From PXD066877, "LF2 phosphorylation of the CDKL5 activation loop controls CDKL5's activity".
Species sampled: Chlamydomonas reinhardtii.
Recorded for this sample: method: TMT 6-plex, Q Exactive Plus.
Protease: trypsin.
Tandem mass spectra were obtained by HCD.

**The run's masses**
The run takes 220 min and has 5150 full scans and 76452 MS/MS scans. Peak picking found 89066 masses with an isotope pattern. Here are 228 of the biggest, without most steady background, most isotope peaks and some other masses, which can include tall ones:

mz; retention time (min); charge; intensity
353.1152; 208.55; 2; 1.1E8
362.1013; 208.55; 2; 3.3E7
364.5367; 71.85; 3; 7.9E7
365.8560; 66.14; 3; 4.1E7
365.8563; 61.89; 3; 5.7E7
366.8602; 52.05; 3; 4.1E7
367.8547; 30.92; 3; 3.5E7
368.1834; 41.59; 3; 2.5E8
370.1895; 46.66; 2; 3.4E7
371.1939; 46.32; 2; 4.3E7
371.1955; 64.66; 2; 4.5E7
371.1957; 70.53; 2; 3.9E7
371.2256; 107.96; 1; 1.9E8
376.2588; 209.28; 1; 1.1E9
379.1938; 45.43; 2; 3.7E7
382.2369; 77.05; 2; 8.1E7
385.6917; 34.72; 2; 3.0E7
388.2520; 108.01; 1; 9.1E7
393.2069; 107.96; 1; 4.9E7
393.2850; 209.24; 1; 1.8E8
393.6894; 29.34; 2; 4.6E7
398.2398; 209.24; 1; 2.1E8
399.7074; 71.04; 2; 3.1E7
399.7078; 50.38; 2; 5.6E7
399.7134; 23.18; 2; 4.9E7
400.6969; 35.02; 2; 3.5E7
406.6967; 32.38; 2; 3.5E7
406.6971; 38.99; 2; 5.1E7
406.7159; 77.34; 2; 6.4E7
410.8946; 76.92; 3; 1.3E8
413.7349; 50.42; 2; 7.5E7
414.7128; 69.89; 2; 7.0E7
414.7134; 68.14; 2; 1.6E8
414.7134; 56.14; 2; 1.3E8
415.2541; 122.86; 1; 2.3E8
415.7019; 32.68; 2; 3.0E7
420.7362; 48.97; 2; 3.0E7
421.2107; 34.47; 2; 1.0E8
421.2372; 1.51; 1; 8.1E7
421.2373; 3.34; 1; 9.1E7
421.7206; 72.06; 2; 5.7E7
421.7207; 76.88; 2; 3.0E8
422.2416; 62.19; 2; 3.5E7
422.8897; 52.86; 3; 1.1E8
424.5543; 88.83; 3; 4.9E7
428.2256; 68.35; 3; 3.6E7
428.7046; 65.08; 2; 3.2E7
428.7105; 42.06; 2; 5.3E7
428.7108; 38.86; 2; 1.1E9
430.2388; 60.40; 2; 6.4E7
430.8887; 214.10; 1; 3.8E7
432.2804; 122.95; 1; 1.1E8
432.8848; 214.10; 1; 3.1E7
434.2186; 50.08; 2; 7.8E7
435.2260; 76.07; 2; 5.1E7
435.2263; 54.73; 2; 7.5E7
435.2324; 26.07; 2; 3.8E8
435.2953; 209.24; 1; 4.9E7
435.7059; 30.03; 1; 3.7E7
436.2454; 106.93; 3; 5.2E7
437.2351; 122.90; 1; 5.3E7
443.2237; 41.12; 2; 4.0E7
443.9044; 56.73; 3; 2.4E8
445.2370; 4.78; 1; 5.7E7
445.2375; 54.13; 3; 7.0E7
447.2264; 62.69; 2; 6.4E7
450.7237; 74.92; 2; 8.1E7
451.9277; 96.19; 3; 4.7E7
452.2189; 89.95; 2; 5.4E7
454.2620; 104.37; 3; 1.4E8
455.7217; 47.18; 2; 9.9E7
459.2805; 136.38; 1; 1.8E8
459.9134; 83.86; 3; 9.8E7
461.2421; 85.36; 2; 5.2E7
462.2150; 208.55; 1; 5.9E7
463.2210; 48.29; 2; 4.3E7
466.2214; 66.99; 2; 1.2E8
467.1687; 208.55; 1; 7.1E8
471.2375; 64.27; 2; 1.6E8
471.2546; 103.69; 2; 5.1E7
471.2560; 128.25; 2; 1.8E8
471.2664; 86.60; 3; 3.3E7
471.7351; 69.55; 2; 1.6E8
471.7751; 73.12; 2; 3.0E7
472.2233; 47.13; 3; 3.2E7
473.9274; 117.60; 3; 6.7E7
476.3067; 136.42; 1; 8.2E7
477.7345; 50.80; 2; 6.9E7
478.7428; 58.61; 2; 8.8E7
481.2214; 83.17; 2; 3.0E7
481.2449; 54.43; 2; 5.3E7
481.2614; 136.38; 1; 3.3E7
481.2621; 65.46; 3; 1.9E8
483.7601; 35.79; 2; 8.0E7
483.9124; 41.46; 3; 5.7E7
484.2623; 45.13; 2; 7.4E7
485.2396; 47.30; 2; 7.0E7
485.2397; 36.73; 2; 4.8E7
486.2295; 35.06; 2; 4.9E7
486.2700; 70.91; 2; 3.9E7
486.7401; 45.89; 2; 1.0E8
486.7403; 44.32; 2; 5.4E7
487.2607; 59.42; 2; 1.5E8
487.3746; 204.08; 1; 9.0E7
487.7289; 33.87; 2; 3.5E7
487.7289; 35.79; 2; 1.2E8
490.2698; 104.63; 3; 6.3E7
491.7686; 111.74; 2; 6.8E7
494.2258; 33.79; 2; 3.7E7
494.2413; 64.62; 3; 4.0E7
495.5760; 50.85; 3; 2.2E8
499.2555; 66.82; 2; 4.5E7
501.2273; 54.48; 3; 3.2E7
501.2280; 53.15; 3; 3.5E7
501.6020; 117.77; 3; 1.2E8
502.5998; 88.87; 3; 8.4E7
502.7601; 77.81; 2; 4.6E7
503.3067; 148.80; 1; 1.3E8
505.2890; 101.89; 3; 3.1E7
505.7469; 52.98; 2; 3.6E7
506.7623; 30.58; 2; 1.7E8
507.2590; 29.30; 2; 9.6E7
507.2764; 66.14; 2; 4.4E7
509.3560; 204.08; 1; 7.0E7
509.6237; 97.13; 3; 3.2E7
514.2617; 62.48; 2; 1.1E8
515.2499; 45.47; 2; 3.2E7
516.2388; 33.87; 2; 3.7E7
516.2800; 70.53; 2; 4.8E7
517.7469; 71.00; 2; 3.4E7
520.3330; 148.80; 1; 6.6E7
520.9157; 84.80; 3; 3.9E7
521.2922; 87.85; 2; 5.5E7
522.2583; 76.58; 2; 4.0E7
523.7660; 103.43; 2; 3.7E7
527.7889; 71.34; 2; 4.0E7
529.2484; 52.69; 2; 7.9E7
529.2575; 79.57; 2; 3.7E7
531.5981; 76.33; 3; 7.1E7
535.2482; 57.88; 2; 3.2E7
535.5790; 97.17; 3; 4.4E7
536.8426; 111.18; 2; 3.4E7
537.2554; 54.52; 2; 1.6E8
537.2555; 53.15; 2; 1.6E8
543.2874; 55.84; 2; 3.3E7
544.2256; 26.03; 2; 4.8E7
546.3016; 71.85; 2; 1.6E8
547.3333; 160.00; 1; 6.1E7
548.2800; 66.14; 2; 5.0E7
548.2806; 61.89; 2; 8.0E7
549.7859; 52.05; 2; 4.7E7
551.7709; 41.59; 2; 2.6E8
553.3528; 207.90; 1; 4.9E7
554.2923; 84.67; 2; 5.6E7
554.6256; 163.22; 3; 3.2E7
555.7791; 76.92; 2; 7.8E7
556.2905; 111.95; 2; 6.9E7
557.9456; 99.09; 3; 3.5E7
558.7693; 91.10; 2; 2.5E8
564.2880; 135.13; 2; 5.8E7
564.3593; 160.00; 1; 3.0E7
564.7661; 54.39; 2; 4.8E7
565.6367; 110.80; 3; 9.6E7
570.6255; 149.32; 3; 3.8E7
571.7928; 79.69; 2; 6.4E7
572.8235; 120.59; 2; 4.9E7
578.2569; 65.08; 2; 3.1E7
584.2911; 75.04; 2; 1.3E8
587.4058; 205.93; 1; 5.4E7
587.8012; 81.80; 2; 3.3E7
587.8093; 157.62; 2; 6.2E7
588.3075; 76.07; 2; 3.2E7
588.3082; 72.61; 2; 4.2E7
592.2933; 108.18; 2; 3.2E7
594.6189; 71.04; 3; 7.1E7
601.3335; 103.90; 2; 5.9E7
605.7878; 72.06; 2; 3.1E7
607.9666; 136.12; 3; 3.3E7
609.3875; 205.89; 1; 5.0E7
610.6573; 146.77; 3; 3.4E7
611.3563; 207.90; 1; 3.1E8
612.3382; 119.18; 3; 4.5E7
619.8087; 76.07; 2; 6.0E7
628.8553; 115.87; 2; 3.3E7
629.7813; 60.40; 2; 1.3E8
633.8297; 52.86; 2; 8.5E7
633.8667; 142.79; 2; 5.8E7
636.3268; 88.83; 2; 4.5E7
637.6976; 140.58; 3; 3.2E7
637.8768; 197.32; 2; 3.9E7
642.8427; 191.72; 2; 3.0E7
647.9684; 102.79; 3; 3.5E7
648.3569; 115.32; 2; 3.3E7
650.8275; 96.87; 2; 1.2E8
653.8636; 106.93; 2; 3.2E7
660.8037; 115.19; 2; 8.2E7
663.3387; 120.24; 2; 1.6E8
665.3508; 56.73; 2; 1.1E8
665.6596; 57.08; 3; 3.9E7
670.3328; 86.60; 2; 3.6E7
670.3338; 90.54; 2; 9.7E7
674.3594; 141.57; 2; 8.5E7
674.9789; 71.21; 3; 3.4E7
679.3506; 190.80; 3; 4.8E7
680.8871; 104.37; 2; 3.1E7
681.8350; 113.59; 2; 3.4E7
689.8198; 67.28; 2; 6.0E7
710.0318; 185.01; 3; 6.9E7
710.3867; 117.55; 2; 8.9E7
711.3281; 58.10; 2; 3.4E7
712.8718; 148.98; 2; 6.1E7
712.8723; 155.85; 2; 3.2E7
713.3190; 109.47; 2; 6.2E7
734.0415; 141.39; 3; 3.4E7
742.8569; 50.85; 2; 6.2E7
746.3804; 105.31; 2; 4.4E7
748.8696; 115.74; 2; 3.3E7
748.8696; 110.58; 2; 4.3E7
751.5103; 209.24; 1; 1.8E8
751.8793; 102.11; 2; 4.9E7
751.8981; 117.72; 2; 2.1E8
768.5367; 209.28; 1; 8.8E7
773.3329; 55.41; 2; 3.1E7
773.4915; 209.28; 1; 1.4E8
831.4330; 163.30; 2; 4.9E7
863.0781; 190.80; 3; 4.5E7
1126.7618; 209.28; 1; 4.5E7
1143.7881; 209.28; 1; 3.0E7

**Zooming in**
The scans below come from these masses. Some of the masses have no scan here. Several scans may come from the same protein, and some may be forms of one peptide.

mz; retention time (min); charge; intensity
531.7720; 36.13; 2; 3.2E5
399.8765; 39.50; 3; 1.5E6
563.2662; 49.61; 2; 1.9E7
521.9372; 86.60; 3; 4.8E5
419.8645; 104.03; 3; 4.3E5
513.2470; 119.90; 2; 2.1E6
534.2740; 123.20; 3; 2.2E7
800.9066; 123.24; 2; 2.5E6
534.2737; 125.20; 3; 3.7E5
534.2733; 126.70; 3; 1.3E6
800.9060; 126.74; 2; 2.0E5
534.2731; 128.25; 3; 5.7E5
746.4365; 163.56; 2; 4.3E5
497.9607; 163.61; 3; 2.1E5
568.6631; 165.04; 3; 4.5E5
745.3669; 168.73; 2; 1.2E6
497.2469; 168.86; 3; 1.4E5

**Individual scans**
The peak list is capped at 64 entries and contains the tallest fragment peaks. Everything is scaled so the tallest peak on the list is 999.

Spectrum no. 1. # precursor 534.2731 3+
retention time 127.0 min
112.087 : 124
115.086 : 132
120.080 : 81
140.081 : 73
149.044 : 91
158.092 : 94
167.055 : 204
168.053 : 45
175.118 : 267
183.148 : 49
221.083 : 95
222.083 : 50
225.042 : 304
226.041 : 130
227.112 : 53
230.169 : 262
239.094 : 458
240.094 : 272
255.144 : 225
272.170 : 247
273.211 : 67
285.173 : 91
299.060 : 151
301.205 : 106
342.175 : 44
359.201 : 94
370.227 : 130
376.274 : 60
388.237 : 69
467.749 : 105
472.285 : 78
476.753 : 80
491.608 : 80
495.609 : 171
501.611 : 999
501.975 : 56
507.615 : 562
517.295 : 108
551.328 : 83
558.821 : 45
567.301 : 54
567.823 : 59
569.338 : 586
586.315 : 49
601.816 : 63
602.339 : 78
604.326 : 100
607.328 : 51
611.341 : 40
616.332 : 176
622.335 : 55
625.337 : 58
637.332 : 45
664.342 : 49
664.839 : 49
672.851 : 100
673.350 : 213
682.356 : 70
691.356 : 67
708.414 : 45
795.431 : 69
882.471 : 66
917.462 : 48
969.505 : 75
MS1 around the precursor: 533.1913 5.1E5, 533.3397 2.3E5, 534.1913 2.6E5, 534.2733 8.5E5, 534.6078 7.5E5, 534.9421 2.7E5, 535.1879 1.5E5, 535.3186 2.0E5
Match: (tmt)-AS(ph)FSSSRPLSPR
Chance of being right: 0.85
Alternative assignments: (tmt)-ASFSS(ph)SRPLSPR, 0.05; (tmt)-ASFS(ph)SSRPLSPR, 0.05
Same sequence; the site is what is uncertain.
Ions assigned, taking the likeliest candidate: 501.611 precursor-H3PO4^3+, 569.338 y5, 175.118 y1, 230.169 whole tag, 272.170 y2, 255.144 y2-NH3, 616.332 b10-H3PO4^2+, 370.227 b2-H3PO4, 112.087 imm R-NH3, 517.295 b3-H3PO4, 301.205 b1, 467.749 b7-H3PO4^2+, 604.326 b4-H3PO4, 158.092 y1-NH3, 359.201 y3, 285.173 y5^2+, 551.328 y5-H2O, 120.080 imm F, 472.285 y4, 969.505 y9-NH3, 273.211 a1, 691.356 b5-H3PO4, 882.471 y8-NH3, 601.816 y11-H3PO4^2+, 567.301 y10^2+, 708.414 y6-NH3, 342.175 y3-NH3

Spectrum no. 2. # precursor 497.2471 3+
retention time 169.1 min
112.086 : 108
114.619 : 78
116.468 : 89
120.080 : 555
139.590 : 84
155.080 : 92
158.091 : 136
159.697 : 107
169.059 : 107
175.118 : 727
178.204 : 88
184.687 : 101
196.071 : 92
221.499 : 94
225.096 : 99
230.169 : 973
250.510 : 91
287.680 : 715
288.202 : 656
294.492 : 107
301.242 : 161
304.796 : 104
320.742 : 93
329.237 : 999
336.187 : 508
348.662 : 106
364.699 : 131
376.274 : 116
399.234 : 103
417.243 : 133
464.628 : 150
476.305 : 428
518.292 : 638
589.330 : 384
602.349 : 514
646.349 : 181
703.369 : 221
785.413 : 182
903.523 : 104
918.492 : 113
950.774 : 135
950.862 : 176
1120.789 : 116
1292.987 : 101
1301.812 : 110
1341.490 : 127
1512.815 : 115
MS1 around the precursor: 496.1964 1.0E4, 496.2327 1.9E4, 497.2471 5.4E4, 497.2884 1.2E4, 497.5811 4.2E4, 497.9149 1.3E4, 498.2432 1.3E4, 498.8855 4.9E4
Match: (tmt)-VFS(ph)GSGGATELR
Chance of being right: 0.65
Alternative assignments: (tmt)-VFSGS(ph)GGATELR, 0.30
Same sequence; the site is what is uncertain.
Ions assigned, taking the likeliest candidate: 329.237 b1, 230.169 whole tag, 175.118 y1, 288.202 y2, 518.292 y4, 120.080 imm F, 602.349 b4-H3PO4, 476.305 b2, 589.330 y5, 703.369 y7, 646.349 y6, 301.242 a1, 158.091 y1-NH3, 417.243 y3, 112.086 imm R-NH3, 399.234 y3-H2O

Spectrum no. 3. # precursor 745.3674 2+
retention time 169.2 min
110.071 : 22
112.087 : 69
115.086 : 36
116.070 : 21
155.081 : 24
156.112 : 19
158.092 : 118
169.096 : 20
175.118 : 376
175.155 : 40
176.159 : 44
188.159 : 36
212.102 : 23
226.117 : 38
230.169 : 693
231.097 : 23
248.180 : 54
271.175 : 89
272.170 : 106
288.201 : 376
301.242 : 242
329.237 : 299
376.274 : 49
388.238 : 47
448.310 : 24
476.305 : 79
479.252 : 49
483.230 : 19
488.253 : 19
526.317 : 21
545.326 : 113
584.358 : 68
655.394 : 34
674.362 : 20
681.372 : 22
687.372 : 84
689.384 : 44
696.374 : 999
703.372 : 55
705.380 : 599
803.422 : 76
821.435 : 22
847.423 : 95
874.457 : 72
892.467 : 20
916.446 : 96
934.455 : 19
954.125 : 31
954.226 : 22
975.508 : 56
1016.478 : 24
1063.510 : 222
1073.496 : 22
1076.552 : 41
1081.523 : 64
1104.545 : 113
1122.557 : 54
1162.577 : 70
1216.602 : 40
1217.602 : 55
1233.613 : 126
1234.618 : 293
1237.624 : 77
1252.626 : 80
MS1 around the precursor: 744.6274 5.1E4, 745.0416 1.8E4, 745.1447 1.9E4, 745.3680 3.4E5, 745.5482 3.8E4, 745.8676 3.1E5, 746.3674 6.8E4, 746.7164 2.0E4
Match: (tmt)-VFS(ph)GSGGATELR
Chance of being right: 0.98
Ions assigned: 696.374 precursor-H3PO4^2+, 230.169 whole tag, 175.118 y1, 288.201 y2, 329.237 b1, 301.242 a1, 1063.510 y11-H3PO4, 158.092 y1-NH3, 545.326 b3-H3PO4, 1104.545 b10-H3PO4, 916.446 y10-H3PO4, 847.423 y9, 271.175 y2-NH3, 476.305 b2, 803.422 b7-H3PO4, 874.457 b8-H3PO4, 112.087 imm R-NH3, 975.508 b9-H3PO4, 703.372 y7, 689.384 b5-H3PO4, 448.310 a2, 231.097 int(TE)

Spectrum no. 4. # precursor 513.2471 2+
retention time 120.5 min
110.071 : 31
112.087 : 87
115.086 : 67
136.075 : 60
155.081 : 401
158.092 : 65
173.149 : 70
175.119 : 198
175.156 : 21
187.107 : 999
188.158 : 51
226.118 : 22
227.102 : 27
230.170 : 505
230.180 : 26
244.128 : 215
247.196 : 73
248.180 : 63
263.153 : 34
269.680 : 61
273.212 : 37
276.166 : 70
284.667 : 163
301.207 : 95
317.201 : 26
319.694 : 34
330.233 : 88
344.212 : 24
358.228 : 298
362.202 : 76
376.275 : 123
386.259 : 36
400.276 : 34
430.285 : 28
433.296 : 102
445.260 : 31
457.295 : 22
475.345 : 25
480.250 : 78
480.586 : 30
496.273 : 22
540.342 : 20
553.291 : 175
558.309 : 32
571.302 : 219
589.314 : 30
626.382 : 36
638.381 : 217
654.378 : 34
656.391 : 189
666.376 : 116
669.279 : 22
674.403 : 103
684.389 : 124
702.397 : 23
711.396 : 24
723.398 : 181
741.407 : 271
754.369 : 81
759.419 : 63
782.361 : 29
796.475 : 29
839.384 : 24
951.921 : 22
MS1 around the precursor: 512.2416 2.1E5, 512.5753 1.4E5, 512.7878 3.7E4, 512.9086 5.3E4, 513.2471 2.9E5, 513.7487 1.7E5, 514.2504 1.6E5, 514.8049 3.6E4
Match: (tmt)-QSS(ph)GLGPA
Chance of being right: 0.98
Ions assigned: 187.107 y2, 230.170 whole tag, 358.228 b1, 741.407 b6-H3PO4, 571.302 b4-H3PO4, 244.128 y3, 684.389 b5-H3PO4, 330.233 a1, 754.369 a5, 445.260 b2, 782.361 b5, 839.384 b6, 226.118 y3-H2O, 669.279 b4

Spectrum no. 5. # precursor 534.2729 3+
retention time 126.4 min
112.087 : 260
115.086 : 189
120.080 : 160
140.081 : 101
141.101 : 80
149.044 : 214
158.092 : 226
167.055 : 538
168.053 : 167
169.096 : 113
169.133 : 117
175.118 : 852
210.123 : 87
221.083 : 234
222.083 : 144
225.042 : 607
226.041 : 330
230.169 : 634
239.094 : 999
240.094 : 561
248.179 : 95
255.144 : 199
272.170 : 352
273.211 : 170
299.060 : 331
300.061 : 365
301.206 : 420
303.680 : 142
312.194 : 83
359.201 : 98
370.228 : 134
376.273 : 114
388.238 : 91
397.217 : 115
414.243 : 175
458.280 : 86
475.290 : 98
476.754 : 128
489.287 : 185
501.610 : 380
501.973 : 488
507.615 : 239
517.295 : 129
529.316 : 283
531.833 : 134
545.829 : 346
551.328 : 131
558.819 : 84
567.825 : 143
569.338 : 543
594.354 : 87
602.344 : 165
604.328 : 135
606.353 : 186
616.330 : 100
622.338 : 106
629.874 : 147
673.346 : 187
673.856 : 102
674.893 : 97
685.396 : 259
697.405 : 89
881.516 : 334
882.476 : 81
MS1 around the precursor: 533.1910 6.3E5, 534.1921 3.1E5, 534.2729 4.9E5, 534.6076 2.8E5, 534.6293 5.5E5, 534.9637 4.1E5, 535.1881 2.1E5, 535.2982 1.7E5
Match: (tmt)-ASFSSS(ph)RPLSPR
Chance of being right: 0.35
Alternative assignments: (tmt)-ASFS(ph)SSRPLSPR, 0.30; (tmt)-ASFSS(ph)SRPLSPR, 0.20; (tmt)-AS(ph)FSSSRPLSPR, 0.05
Same sequence; the site is what is uncertain.
Ions assigned, taking the likeliest candidate: 175.118 y1, 230.169 whole tag, 569.338 y5, 301.206 b1, 501.610 precursor-H3PO4^3+, 272.170 y2, 112.087 imm R-NH3, 158.092 y1-NH3, 255.144 y2-NH3, 273.211 a1, 120.080 imm F, 604.328 b4-H2O, 370.228 b2-H2O, 551.328 y5-H2O, 517.295 b3-H2O, 622.338 b4, 616.330 b10-H3PO4^2+, 359.201 y3, 388.238 b2

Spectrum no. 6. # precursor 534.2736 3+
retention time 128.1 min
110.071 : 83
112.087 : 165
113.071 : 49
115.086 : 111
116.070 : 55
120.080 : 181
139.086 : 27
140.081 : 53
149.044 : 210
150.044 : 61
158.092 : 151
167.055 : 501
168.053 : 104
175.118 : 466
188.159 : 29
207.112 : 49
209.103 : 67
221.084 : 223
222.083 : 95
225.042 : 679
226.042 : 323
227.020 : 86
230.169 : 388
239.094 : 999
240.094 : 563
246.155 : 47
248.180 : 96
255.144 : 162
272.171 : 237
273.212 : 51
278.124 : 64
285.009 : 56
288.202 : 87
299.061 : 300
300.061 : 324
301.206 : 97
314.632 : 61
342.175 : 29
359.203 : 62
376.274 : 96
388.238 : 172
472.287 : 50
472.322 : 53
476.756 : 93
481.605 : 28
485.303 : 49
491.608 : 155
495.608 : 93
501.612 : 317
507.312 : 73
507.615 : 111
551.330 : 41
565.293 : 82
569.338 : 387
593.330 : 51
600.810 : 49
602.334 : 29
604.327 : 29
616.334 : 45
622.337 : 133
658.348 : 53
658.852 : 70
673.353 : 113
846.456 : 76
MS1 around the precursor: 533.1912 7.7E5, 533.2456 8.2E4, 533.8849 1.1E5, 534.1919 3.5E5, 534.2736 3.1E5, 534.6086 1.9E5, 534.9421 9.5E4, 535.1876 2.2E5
The same precursor as scan 1. A modification may sit on another residue here, which would move the fragments between the two sites. Shared peaks include scan 1's b1, y1, y2, y3, y4 and y5.
Match: (tmt)-ASFSSS(ph)RPLSPR
Chance of being right: 0.60
Alternative assignments: (tmt)-ASFSS(ph)SRPLSPR, 0.35
Same sequence; the site is what is uncertain.
Ions assigned, taking the likeliest candidate: 175.118 y1, 230.169 whole tag, 569.338 y5, 501.612 precursor-H3PO4^3+, 272.171 y2, 120.080 imm F, 388.238 b2, 112.087 imm R-NH3, 255.144 y2-NH3, 158.092 y1-NH3, 622.337 b4, 301.206 b1, 507.312 a3, 359.203 y3, 273.212 a1, 472.287 y4, 616.334 b10-H3PO4^2+, 551.330 y5-H2O, 342.175 y3-NH3, 604.327 b4-H2O

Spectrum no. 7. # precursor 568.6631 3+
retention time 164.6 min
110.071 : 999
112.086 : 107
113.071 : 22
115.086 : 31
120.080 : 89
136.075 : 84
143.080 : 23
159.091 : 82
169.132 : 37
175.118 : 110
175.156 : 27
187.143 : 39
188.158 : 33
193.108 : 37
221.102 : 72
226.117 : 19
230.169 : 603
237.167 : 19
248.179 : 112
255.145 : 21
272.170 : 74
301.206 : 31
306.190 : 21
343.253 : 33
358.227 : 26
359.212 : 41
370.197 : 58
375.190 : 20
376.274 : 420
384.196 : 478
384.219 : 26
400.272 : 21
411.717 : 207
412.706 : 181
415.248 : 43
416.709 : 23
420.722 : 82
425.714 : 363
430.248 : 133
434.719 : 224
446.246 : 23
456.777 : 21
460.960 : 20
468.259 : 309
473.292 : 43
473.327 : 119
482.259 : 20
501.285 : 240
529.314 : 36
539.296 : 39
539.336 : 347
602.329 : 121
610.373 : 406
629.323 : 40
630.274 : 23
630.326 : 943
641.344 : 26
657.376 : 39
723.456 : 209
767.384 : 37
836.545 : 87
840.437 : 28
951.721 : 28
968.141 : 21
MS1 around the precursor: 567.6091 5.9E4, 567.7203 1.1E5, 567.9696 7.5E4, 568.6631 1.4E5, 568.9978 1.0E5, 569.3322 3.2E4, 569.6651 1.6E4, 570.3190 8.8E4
Match: (tmt)-EAAEHTLLAYK(tmt)
Chance of being right: 0.99
Ions assigned: 110.071 imm H, 630.326 b4, 230.169 whole tag, 384.196 b5^2+, 376.274 y1, 610.373 y3, 425.714 b6-H2O^2+, 539.336 y2, 501.285 b3, 434.719 b6^2+, 723.456 y4, 430.248 b2, 602.329 a4, 836.545 y5, 136.075 imm Y, 473.292 a3, 359.212 b1, 767.384 b5, 529.314 y7-NH3^2+, 115.086 int(AA-CO), 143.080 int(AA), 482.259 b7-H2O^2+, 375.190 b5-H2O^2+

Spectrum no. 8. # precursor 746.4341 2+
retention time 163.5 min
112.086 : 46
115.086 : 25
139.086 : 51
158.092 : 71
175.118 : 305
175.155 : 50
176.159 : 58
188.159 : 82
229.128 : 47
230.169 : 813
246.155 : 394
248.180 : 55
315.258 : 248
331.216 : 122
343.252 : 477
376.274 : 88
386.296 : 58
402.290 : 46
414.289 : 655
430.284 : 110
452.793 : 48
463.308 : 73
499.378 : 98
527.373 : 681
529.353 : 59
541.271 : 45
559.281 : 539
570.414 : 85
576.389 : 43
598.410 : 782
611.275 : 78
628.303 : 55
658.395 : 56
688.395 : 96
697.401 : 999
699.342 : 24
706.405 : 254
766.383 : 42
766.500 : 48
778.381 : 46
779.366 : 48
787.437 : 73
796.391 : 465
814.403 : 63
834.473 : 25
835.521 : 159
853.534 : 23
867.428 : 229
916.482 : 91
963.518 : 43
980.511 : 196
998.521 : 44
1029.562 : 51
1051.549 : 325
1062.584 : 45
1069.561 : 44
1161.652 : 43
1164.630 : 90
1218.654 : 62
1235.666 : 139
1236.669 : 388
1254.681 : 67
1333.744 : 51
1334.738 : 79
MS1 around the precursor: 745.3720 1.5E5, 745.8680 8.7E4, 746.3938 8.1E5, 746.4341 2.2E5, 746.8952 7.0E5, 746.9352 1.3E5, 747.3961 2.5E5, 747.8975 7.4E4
Match: (tmt)-TVVEEELSK(tmt)
Chance of being right: 0.90
Ions assigned: 230.169 whole tag, 331.216 b1, 430.284 b2, 916.482 b6, 376.274 y1, 787.437 b5, 463.308 y2, 529.353 b3, 658.395 b4, 1029.562 b7, 402.290 a2, 1062.584 y7, 963.518 y6, 1161.652 y8, 576.389 y3, 834.473 y5

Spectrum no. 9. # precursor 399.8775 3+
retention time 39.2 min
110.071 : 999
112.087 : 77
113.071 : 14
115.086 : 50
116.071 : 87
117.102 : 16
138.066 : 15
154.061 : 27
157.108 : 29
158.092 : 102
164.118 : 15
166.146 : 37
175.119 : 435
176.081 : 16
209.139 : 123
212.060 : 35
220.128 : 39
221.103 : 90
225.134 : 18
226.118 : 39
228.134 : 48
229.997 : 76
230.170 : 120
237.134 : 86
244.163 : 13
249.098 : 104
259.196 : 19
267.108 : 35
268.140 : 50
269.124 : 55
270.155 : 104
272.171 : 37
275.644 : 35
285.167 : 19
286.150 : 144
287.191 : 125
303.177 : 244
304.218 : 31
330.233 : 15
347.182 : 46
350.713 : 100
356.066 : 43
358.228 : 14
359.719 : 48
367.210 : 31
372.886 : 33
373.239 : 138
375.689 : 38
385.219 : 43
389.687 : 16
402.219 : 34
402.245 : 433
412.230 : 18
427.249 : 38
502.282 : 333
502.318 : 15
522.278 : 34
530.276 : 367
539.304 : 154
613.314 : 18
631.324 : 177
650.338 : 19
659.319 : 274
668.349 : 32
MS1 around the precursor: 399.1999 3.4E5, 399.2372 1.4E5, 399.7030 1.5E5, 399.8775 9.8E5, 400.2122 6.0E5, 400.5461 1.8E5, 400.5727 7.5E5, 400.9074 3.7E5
Match: (tmt)-GNEEHVQR
Chance of being right: 0.99
Ions assigned: 110.071 imm H, 175.119 y1, 402.245 y3, 530.276 b3, 502.282 a3, 659.319 b4, 303.177 y2, 631.324 a4, 539.304 y4, 286.150 y2-NH3, 373.239 a2, 287.191 b1, 209.139 int(HV-CO), 230.170 whole tag, 270.155 y4^2+, 249.098 int(EH-H2O), 158.092 y1-NH3, 237.134 int(HV), 112.087 imm R-NH3, 228.134 int(VQ), 385.219 y3-NH3, 267.108 int(EH), 522.278 y4-NH3, 668.349 y5, 157.108 y1-H2O, 259.196 a1, 285.167 y2-H2O, 650.338 y5-H2O, 389.687 b5-H2O^2+

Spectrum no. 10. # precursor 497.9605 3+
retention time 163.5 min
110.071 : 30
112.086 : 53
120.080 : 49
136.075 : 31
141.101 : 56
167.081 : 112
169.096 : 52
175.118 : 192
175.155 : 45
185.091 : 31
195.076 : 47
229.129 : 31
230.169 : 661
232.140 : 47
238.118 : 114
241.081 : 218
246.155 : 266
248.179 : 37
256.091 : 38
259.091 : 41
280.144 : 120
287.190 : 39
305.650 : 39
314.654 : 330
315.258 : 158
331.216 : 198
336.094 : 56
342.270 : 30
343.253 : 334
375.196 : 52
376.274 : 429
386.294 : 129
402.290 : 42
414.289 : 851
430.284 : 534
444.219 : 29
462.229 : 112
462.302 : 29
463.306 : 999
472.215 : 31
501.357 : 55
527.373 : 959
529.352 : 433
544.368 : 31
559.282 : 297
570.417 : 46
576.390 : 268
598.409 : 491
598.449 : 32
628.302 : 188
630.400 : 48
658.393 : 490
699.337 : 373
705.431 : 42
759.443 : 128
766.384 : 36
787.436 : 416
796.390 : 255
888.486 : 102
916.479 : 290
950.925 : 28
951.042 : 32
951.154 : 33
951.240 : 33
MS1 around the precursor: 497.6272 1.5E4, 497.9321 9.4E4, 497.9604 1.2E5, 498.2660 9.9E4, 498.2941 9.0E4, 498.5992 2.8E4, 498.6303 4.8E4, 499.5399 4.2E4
Same neutral mass as scan 8, in a different charge state and at about the same time. The peaks in common include scan 8's b2, b3, b4, b5, b6, y1, y2 and y3.
Match: (tmt)-TVVEEELSK(tmt)
Chance of being right: 0.99
Ions assigned: 463.306 y2, 230.169 whole tag, 430.284 b2, 658.393 b4, 529.352 b3, 376.274 y1, 787.436 b5, 916.479 b6, 576.390 y3, 331.216 b1, 759.443 a5, 888.486 a6, 501.357 a3, 630.400 a4, 705.431 y4, 402.290 a2

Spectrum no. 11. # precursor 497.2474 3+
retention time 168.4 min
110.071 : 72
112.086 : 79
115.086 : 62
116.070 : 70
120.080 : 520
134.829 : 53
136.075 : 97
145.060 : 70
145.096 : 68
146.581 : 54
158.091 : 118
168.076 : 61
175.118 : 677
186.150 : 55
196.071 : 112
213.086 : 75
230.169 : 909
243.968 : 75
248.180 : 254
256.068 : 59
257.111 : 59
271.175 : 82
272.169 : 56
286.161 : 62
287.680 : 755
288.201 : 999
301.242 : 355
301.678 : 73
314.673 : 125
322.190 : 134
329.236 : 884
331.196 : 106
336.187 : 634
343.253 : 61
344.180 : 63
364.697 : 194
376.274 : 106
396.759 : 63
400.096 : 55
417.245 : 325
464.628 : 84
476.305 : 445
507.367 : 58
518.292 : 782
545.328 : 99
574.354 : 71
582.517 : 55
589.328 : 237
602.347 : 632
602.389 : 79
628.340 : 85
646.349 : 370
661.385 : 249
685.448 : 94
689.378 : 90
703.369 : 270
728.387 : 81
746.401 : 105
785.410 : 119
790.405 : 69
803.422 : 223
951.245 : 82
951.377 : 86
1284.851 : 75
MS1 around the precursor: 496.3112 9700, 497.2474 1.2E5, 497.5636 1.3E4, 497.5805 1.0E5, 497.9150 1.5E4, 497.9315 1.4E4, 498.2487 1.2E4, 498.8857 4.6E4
The same neutral mass as scan 3, at another charge. Recurring here: scan 3's b1, b2, y1, y2 and y7.
Match: (tmt)-VFS(ph)GSGGATELR
Chance of being right: 0.98
Ions assigned: 288.201 y2, 230.169 whole tag, 329.236 b1, 518.292 y4, 175.118 y1, 602.347 b4-H3PO4, 120.080 imm F, 476.305 b2, 646.349 y6, 301.242 a1, 417.245 y3, 703.369 y7, 589.328 y5, 803.422 b7-H3PO4, 314.673 y6-H2O^2+, 158.091 y1-NH3, 746.401 b6-H3PO4, 545.328 b3-H3PO4, 689.378 b5-H3PO4, 628.340 y6-H2O, 271.175 y2-NH3, 112.086 imm R-NH3, 145.060 int(GS), 790.405 y8, 344.180 int(TEL), 286.161 y5-H2O^2+

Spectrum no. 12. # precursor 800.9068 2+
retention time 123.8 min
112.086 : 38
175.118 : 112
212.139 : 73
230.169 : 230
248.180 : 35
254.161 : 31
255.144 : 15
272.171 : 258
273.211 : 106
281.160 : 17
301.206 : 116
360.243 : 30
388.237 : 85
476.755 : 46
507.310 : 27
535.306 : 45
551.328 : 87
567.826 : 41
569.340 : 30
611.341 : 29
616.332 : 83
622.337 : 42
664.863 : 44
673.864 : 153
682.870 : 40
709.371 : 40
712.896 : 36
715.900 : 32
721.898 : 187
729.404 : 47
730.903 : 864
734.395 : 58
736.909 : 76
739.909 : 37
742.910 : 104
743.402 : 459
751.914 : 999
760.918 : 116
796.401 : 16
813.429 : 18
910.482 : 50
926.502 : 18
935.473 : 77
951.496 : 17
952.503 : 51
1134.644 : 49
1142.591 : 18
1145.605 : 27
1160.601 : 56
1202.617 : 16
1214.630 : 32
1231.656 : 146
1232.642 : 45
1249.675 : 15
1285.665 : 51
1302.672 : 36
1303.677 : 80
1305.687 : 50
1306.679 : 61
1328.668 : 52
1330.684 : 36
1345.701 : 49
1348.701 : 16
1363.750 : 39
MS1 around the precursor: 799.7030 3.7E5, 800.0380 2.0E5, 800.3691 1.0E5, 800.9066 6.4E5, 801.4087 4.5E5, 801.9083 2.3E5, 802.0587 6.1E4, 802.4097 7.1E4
Same neutral mass as scan 1, at another charge, but 3 min earlier. A modification may sit on another residue here, which would move the fragments between the two sites. Shared peaks include scan 1's b1, y1 and y2.
Match: (tmt)-ASFSSSRPLS(ph)PR
Chance of being right: 0.99
Ions assigned: 751.914 precursor-H3PO4^2+, 272.171 y2, 230.169 whole tag, 1231.656 b10-H3PO4, 301.206 b1, 175.118 y1, 273.211 a1, 551.328 y5-H3PO4, 388.237 b2, 616.332 b10-H3PO4^2+, 935.473 b7-NH3, 952.503 b7, 476.755 b7^2+, 535.306 b3, 664.863 b11-H3PO4^2+, 622.337 b4, 709.371 b5, 112.086 imm R-NH3, 254.161 y2-H2O, 360.243 a2, 1145.605 b9-NH3, 507.310 a3, 796.401 b6, 1202.617 y11-H3PO4, 255.144 y2-NH3

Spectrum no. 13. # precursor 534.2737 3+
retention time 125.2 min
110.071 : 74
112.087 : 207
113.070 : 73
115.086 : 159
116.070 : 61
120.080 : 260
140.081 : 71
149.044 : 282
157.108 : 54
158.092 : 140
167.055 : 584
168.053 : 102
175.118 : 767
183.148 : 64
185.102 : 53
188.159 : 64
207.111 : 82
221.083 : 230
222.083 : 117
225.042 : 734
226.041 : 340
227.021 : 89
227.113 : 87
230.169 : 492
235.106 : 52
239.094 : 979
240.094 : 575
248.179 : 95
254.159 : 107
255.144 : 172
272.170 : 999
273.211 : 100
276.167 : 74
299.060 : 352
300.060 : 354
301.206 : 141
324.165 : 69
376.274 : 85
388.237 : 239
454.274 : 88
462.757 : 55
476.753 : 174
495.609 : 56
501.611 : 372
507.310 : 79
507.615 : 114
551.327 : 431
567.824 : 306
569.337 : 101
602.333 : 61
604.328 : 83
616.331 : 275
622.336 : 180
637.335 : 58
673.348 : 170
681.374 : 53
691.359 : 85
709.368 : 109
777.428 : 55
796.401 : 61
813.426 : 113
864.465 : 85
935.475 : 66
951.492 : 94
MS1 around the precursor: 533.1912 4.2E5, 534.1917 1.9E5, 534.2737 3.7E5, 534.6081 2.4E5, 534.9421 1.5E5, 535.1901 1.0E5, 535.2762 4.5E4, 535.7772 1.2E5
The same neutral mass as scan 12, in a different charge state. Shared peaks include scan 12's b1, b2, b4, b5, b6, b7^2+, y1 and y2.
Match: (tmt)-ASFSSSRPLS(ph)PR
Chance of being right: 0.99
Ions assigned: 272.170 y2, 175.118 y1, 230.169 whole tag, 551.327 y5-H3PO4, 501.611 precursor-H3PO4^3+, 616.331 b10-H3PO4^2+, 120.080 imm F, 388.237 b2, 112.087 imm R-NH3, 622.336 b4, 476.753 b7^2+, 255.144 y2-NH3, 301.206 b1, 158.092 y1-NH3, 709.368 b5, 254.159 y2-H2O, 273.211 a1, 454.274 y4-H3PO4, 691.359 b5-H2O, 604.328 b4-H2O, 507.310 a3, 276.167 y5-H3PO4^2+, 935.475 b7-NH3, 796.401 b6, 157.108 y1-H2O, 681.374 a5

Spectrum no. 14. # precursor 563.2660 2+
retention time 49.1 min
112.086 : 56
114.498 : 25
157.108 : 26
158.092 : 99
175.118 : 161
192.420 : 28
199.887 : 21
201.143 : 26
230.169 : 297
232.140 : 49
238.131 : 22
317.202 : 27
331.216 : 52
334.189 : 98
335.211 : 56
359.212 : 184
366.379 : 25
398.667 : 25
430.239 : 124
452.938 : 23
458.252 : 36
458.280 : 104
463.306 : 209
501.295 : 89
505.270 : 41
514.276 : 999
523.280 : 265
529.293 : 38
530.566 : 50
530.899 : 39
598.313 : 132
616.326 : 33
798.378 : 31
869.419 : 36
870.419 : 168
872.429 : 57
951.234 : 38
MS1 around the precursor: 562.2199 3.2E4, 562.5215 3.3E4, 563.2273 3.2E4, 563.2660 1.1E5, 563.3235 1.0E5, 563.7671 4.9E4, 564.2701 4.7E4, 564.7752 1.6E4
Match: no peptide assigned

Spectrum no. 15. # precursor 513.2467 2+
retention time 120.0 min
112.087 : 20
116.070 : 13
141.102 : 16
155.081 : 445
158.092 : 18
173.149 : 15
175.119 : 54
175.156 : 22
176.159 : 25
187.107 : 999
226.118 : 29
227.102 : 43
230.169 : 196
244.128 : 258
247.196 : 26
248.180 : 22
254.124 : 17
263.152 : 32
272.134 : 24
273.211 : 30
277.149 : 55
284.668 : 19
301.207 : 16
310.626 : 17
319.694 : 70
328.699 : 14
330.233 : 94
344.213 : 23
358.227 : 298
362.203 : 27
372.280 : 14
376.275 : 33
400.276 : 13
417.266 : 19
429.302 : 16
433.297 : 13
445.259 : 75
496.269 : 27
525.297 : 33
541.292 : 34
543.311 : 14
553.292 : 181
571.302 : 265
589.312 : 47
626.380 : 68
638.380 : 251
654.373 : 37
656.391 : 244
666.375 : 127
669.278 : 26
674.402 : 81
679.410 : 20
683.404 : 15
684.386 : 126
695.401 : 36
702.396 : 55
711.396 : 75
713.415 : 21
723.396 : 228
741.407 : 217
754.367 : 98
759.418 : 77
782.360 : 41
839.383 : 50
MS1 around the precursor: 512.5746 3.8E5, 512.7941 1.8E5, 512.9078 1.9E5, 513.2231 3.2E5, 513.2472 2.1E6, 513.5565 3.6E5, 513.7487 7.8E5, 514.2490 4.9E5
Same precursor as scan 4. Recurring here: that scan's b1, b2, b4, b5, b6, y2 and y3.
Match: (tmt)-QSS(ph)GLGPA
Chance of being right: 0.98
Ions assigned: 187.107 y2, 155.081 int(GP), 358.227 b1, 571.302 b4-H3PO4, 244.128 y3, 741.407 b6-H3PO4, 230.169 whole tag, 684.386 b5-H3PO4, 754.367 a5, 330.233 a1, 445.259 b2, 839.383 b6, 782.360 b5, 226.118 y3-H2O, 669.278 b4, 417.266 a2

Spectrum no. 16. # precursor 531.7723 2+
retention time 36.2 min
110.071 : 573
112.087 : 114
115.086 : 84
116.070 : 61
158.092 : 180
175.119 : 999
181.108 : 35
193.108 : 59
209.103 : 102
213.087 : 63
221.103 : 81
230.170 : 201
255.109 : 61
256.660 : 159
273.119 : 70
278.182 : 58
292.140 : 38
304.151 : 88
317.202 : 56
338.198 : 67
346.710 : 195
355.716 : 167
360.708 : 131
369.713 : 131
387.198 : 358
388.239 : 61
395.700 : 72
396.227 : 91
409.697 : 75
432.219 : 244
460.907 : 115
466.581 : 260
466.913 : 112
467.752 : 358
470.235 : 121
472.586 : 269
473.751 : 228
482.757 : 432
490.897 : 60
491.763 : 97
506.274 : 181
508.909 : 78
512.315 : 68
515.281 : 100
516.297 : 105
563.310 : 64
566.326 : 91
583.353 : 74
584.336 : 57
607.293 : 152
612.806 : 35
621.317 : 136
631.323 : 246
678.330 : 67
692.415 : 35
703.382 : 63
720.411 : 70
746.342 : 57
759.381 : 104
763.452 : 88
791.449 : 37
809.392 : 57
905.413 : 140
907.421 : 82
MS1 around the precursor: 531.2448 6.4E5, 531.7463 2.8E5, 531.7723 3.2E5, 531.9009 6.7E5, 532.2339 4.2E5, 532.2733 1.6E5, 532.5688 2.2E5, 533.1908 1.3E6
Match: (tmt)-SAQDQER
Chance of being right: 0.70
Ions assigned: 175.119 y1, 631.323 b4, 432.219 y3, 230.170 whole tag, 158.092 y1-NH3, 112.087 imm R-NH3, 516.297 b3, 759.381 b5, 388.239 b2, 746.342 y6, 317.202 b1

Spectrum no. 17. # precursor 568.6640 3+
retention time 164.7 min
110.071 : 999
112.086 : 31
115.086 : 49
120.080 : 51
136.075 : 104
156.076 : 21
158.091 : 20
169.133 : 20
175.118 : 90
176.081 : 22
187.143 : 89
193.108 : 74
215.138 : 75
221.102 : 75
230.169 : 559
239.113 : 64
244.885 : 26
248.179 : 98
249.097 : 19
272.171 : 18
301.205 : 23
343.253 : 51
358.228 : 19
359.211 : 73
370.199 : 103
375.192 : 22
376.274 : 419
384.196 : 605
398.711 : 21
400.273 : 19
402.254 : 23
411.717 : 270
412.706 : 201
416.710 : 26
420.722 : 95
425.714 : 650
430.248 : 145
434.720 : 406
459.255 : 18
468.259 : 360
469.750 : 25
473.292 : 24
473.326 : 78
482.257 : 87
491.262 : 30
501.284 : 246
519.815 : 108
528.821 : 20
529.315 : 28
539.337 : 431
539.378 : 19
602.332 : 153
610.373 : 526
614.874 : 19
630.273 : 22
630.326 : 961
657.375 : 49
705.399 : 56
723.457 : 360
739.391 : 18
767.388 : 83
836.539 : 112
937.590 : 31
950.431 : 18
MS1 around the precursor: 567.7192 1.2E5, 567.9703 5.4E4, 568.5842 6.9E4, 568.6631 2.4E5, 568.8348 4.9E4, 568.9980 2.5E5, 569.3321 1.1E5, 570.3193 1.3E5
The same precursor as scan 7 and at about the same time. Shared peaks include scan 7's b5, b5^2+, b6^2+, y1, y2, y3, y4 and y5.
Match: (tmt)-EAAEHTLLAYK(tmt)
Chance of being right: 0.99
Ions assigned: 110.071 imm H, 630.326 b4, 425.714 b6-H2O^2+, 384.196 b5^2+, 230.169 whole tag, 610.373 y3, 539.337 y2, 376.274 y1, 434.720 b6^2+, 723.457 y4, 501.284 b3, 602.332 a4, 430.248 b2, 836.539 y5, 136.075 imm Y, 187.143 int(TL-CO), 482.257 b7-H2O^2+, 767.388 b5, 215.138 int(TL), 221.102 int(HT-H2O), 359.211 b1, 239.113 int(HT), 937.590 y6, 491.262 b7^2+, 529.315 y7-NH3^2+, 473.292 a3, 402.254 a2, 375.192 b5-H2O^2+, 528.821 y7-H2O^2+, 739.391 a5

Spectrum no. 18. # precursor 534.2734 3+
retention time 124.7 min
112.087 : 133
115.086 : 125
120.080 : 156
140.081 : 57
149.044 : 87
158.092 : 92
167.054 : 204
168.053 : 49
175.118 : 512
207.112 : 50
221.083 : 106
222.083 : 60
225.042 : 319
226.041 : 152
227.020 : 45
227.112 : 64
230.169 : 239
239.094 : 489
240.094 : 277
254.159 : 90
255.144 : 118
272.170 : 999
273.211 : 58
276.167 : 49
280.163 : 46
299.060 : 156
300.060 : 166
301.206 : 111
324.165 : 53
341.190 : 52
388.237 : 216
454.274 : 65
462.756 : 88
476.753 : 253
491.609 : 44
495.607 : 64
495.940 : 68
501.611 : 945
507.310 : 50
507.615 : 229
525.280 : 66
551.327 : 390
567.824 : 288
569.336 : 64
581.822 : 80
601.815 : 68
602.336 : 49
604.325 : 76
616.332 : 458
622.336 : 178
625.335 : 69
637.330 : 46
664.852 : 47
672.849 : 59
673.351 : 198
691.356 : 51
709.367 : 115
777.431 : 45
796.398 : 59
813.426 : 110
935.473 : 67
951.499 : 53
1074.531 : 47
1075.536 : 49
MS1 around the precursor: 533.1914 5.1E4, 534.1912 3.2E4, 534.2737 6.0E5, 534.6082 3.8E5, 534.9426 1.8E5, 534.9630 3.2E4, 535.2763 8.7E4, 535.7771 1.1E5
Same neutral mass as scan 12, at another charge. Shared peaks include that scan's b1, b2, b4, b5, b6, b7^2+, y1 and y2.
Match: (tmt)-ASFSSSRPLS(ph)PR
Chance of being right: 0.99
Ions assigned: 272.170 y2, 501.611 precursor-H3PO4^3+, 175.118 y1, 616.332 b10-H3PO4^2+, 551.327 y5-H3PO4, 476.753 b7^2+, 230.169 whole tag, 388.237 b2, 622.336 b4, 120.080 imm F, 112.087 imm R-NH3, 255.144 y2-NH3, 709.367 b5, 301.206 b1, 158.092 y1-NH3, 254.159 y2-H2O, 581.822 b9^2+, 604.325 b4-H2O, 601.815 y11-H3PO4^2+, 935.473 b7-NH3, 525.280 b8^2+, 454.274 y4-H3PO4, 796.398 b6, 273.211 a1, 341.190 y3-H3PO4, 691.356 b5-H2O, 507.310 a3, 276.167 y5-H3PO4^2+, 664.852 b11-H3PO4^2+

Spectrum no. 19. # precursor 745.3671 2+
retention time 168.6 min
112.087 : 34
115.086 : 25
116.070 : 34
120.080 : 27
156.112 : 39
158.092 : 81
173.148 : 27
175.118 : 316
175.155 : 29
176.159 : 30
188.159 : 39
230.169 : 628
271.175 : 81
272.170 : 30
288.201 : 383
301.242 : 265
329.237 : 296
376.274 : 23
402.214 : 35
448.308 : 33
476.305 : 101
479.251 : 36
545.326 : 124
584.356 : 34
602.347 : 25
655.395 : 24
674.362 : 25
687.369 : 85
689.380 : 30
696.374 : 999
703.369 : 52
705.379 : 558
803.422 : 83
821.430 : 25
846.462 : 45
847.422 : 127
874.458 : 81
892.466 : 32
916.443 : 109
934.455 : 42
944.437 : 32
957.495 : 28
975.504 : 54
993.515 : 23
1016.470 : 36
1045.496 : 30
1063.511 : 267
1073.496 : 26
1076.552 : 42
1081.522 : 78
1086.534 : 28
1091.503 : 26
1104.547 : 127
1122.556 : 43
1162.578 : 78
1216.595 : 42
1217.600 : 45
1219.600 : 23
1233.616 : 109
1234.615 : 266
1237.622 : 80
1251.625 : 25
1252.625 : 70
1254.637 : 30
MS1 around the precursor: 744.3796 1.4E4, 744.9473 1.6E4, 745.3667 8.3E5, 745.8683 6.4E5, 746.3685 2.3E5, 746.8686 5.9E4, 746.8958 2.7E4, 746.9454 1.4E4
Same precursor as scan 3. The peaks in common include that scan's b1, b2, y1, y2, y7 and y9.
Match: (tmt)-VFS(ph)GSGGATELR
Chance of being right: 0.99
Ions assigned: 696.374 precursor-H3PO4^2+, 230.169 whole tag, 288.201 y2, 175.118 y1, 329.237 b1, 1063.511 y11-H3PO4, 301.242 a1, 1104.547 b10-H3PO4, 847.422 y9, 545.326 b3-H3PO4, 916.443 y10-H3PO4, 476.305 b2, 803.422 b7-H3PO4, 271.175 y2-NH3, 874.458 b8-H3PO4, 158.092 y1-NH3, 975.504 b9-H3PO4, 703.369 y7, 112.087 imm R-NH3, 448.308 a2, 689.380 b5-H3PO4, 120.080 imm F, 602.347 b4-H3PO4

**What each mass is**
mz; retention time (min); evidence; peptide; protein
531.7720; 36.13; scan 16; (tmt)-SAQDQER (uncertain); Dynein axonemal heavy chain 7 (A0A2K3E486), if the peptide is right
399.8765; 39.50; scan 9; (tmt)-GNEEHVQR; 14-3-3-like protein (P52908)
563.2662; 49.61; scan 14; unassigned; -
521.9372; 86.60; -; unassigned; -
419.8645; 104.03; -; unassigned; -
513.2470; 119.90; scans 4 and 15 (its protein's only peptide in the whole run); (tmt)-QSS(ph)GLGPA; riboflavin kinase (A8IM09) (rests on one peptide)
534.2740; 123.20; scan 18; (tmt)-ASFSSSRPLS(ph)PR; Dynein axonemal heavy chain 7 (A0A2K3E486)
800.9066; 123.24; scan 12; (tmt)-ASFSSSRPLS(ph)PR; Dynein axonemal heavy chain 7 (A0A2K3E486)
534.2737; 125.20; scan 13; (tmt)-ASFSSSRPLS(ph)PR; Dynein axonemal heavy chain 7 (A0A2K3E486)
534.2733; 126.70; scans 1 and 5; (tmt)-AS(ph)FSSSRPLSPR (site uncertain); Dynein axonemal heavy chain 7 (A0A2K3E486)
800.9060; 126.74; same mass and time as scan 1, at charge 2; (tmt)-AS(ph)FSSSRPLSPR (site uncertain); Dynein axonemal heavy chain 7 (A0A2K3E486)
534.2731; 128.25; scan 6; (tmt)-ASFSSS(ph)RPLSPR (site uncertain); Dynein axonemal heavy chain 7 (A0A2K3E486)
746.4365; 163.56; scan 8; (tmt)-TVVEEELSK(tmt); 14-3-3-like protein (P52908)
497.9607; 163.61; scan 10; (tmt)-TVVEEELSK(tmt); 14-3-3-like protein (P52908)
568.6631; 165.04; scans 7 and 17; (tmt)-EAAEHTLLAYK(tmt); 14-3-3-like protein (P52908)
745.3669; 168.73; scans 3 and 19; (tmt)-VFS(ph)GSGGATELR; Dynein axonemal heavy chain 7 (A0A2K3E486)
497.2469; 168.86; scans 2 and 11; (tmt)-VFS(ph)GSGGATELR; Dynein axonemal heavy chain 7 (A0A2K3E486)

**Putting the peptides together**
- Scans 1, 2, 3, 5, 6, 11, 12, 13, 18 and 19: 2 peptides of Dynein axonemal heavy chain 7 (CHLRE_02g141606v5, A0A2K3E486). These scans cover residues 150-161 and 923-934 of its 4152 residues. Scan 16 may belong here too.
- Scans 7, 8, 9, 10 and 17: 3 peptides of 14-3-3-like protein (P52908). These scans cover residues 77-84, 90-98 and 146-156 of its 259 residues.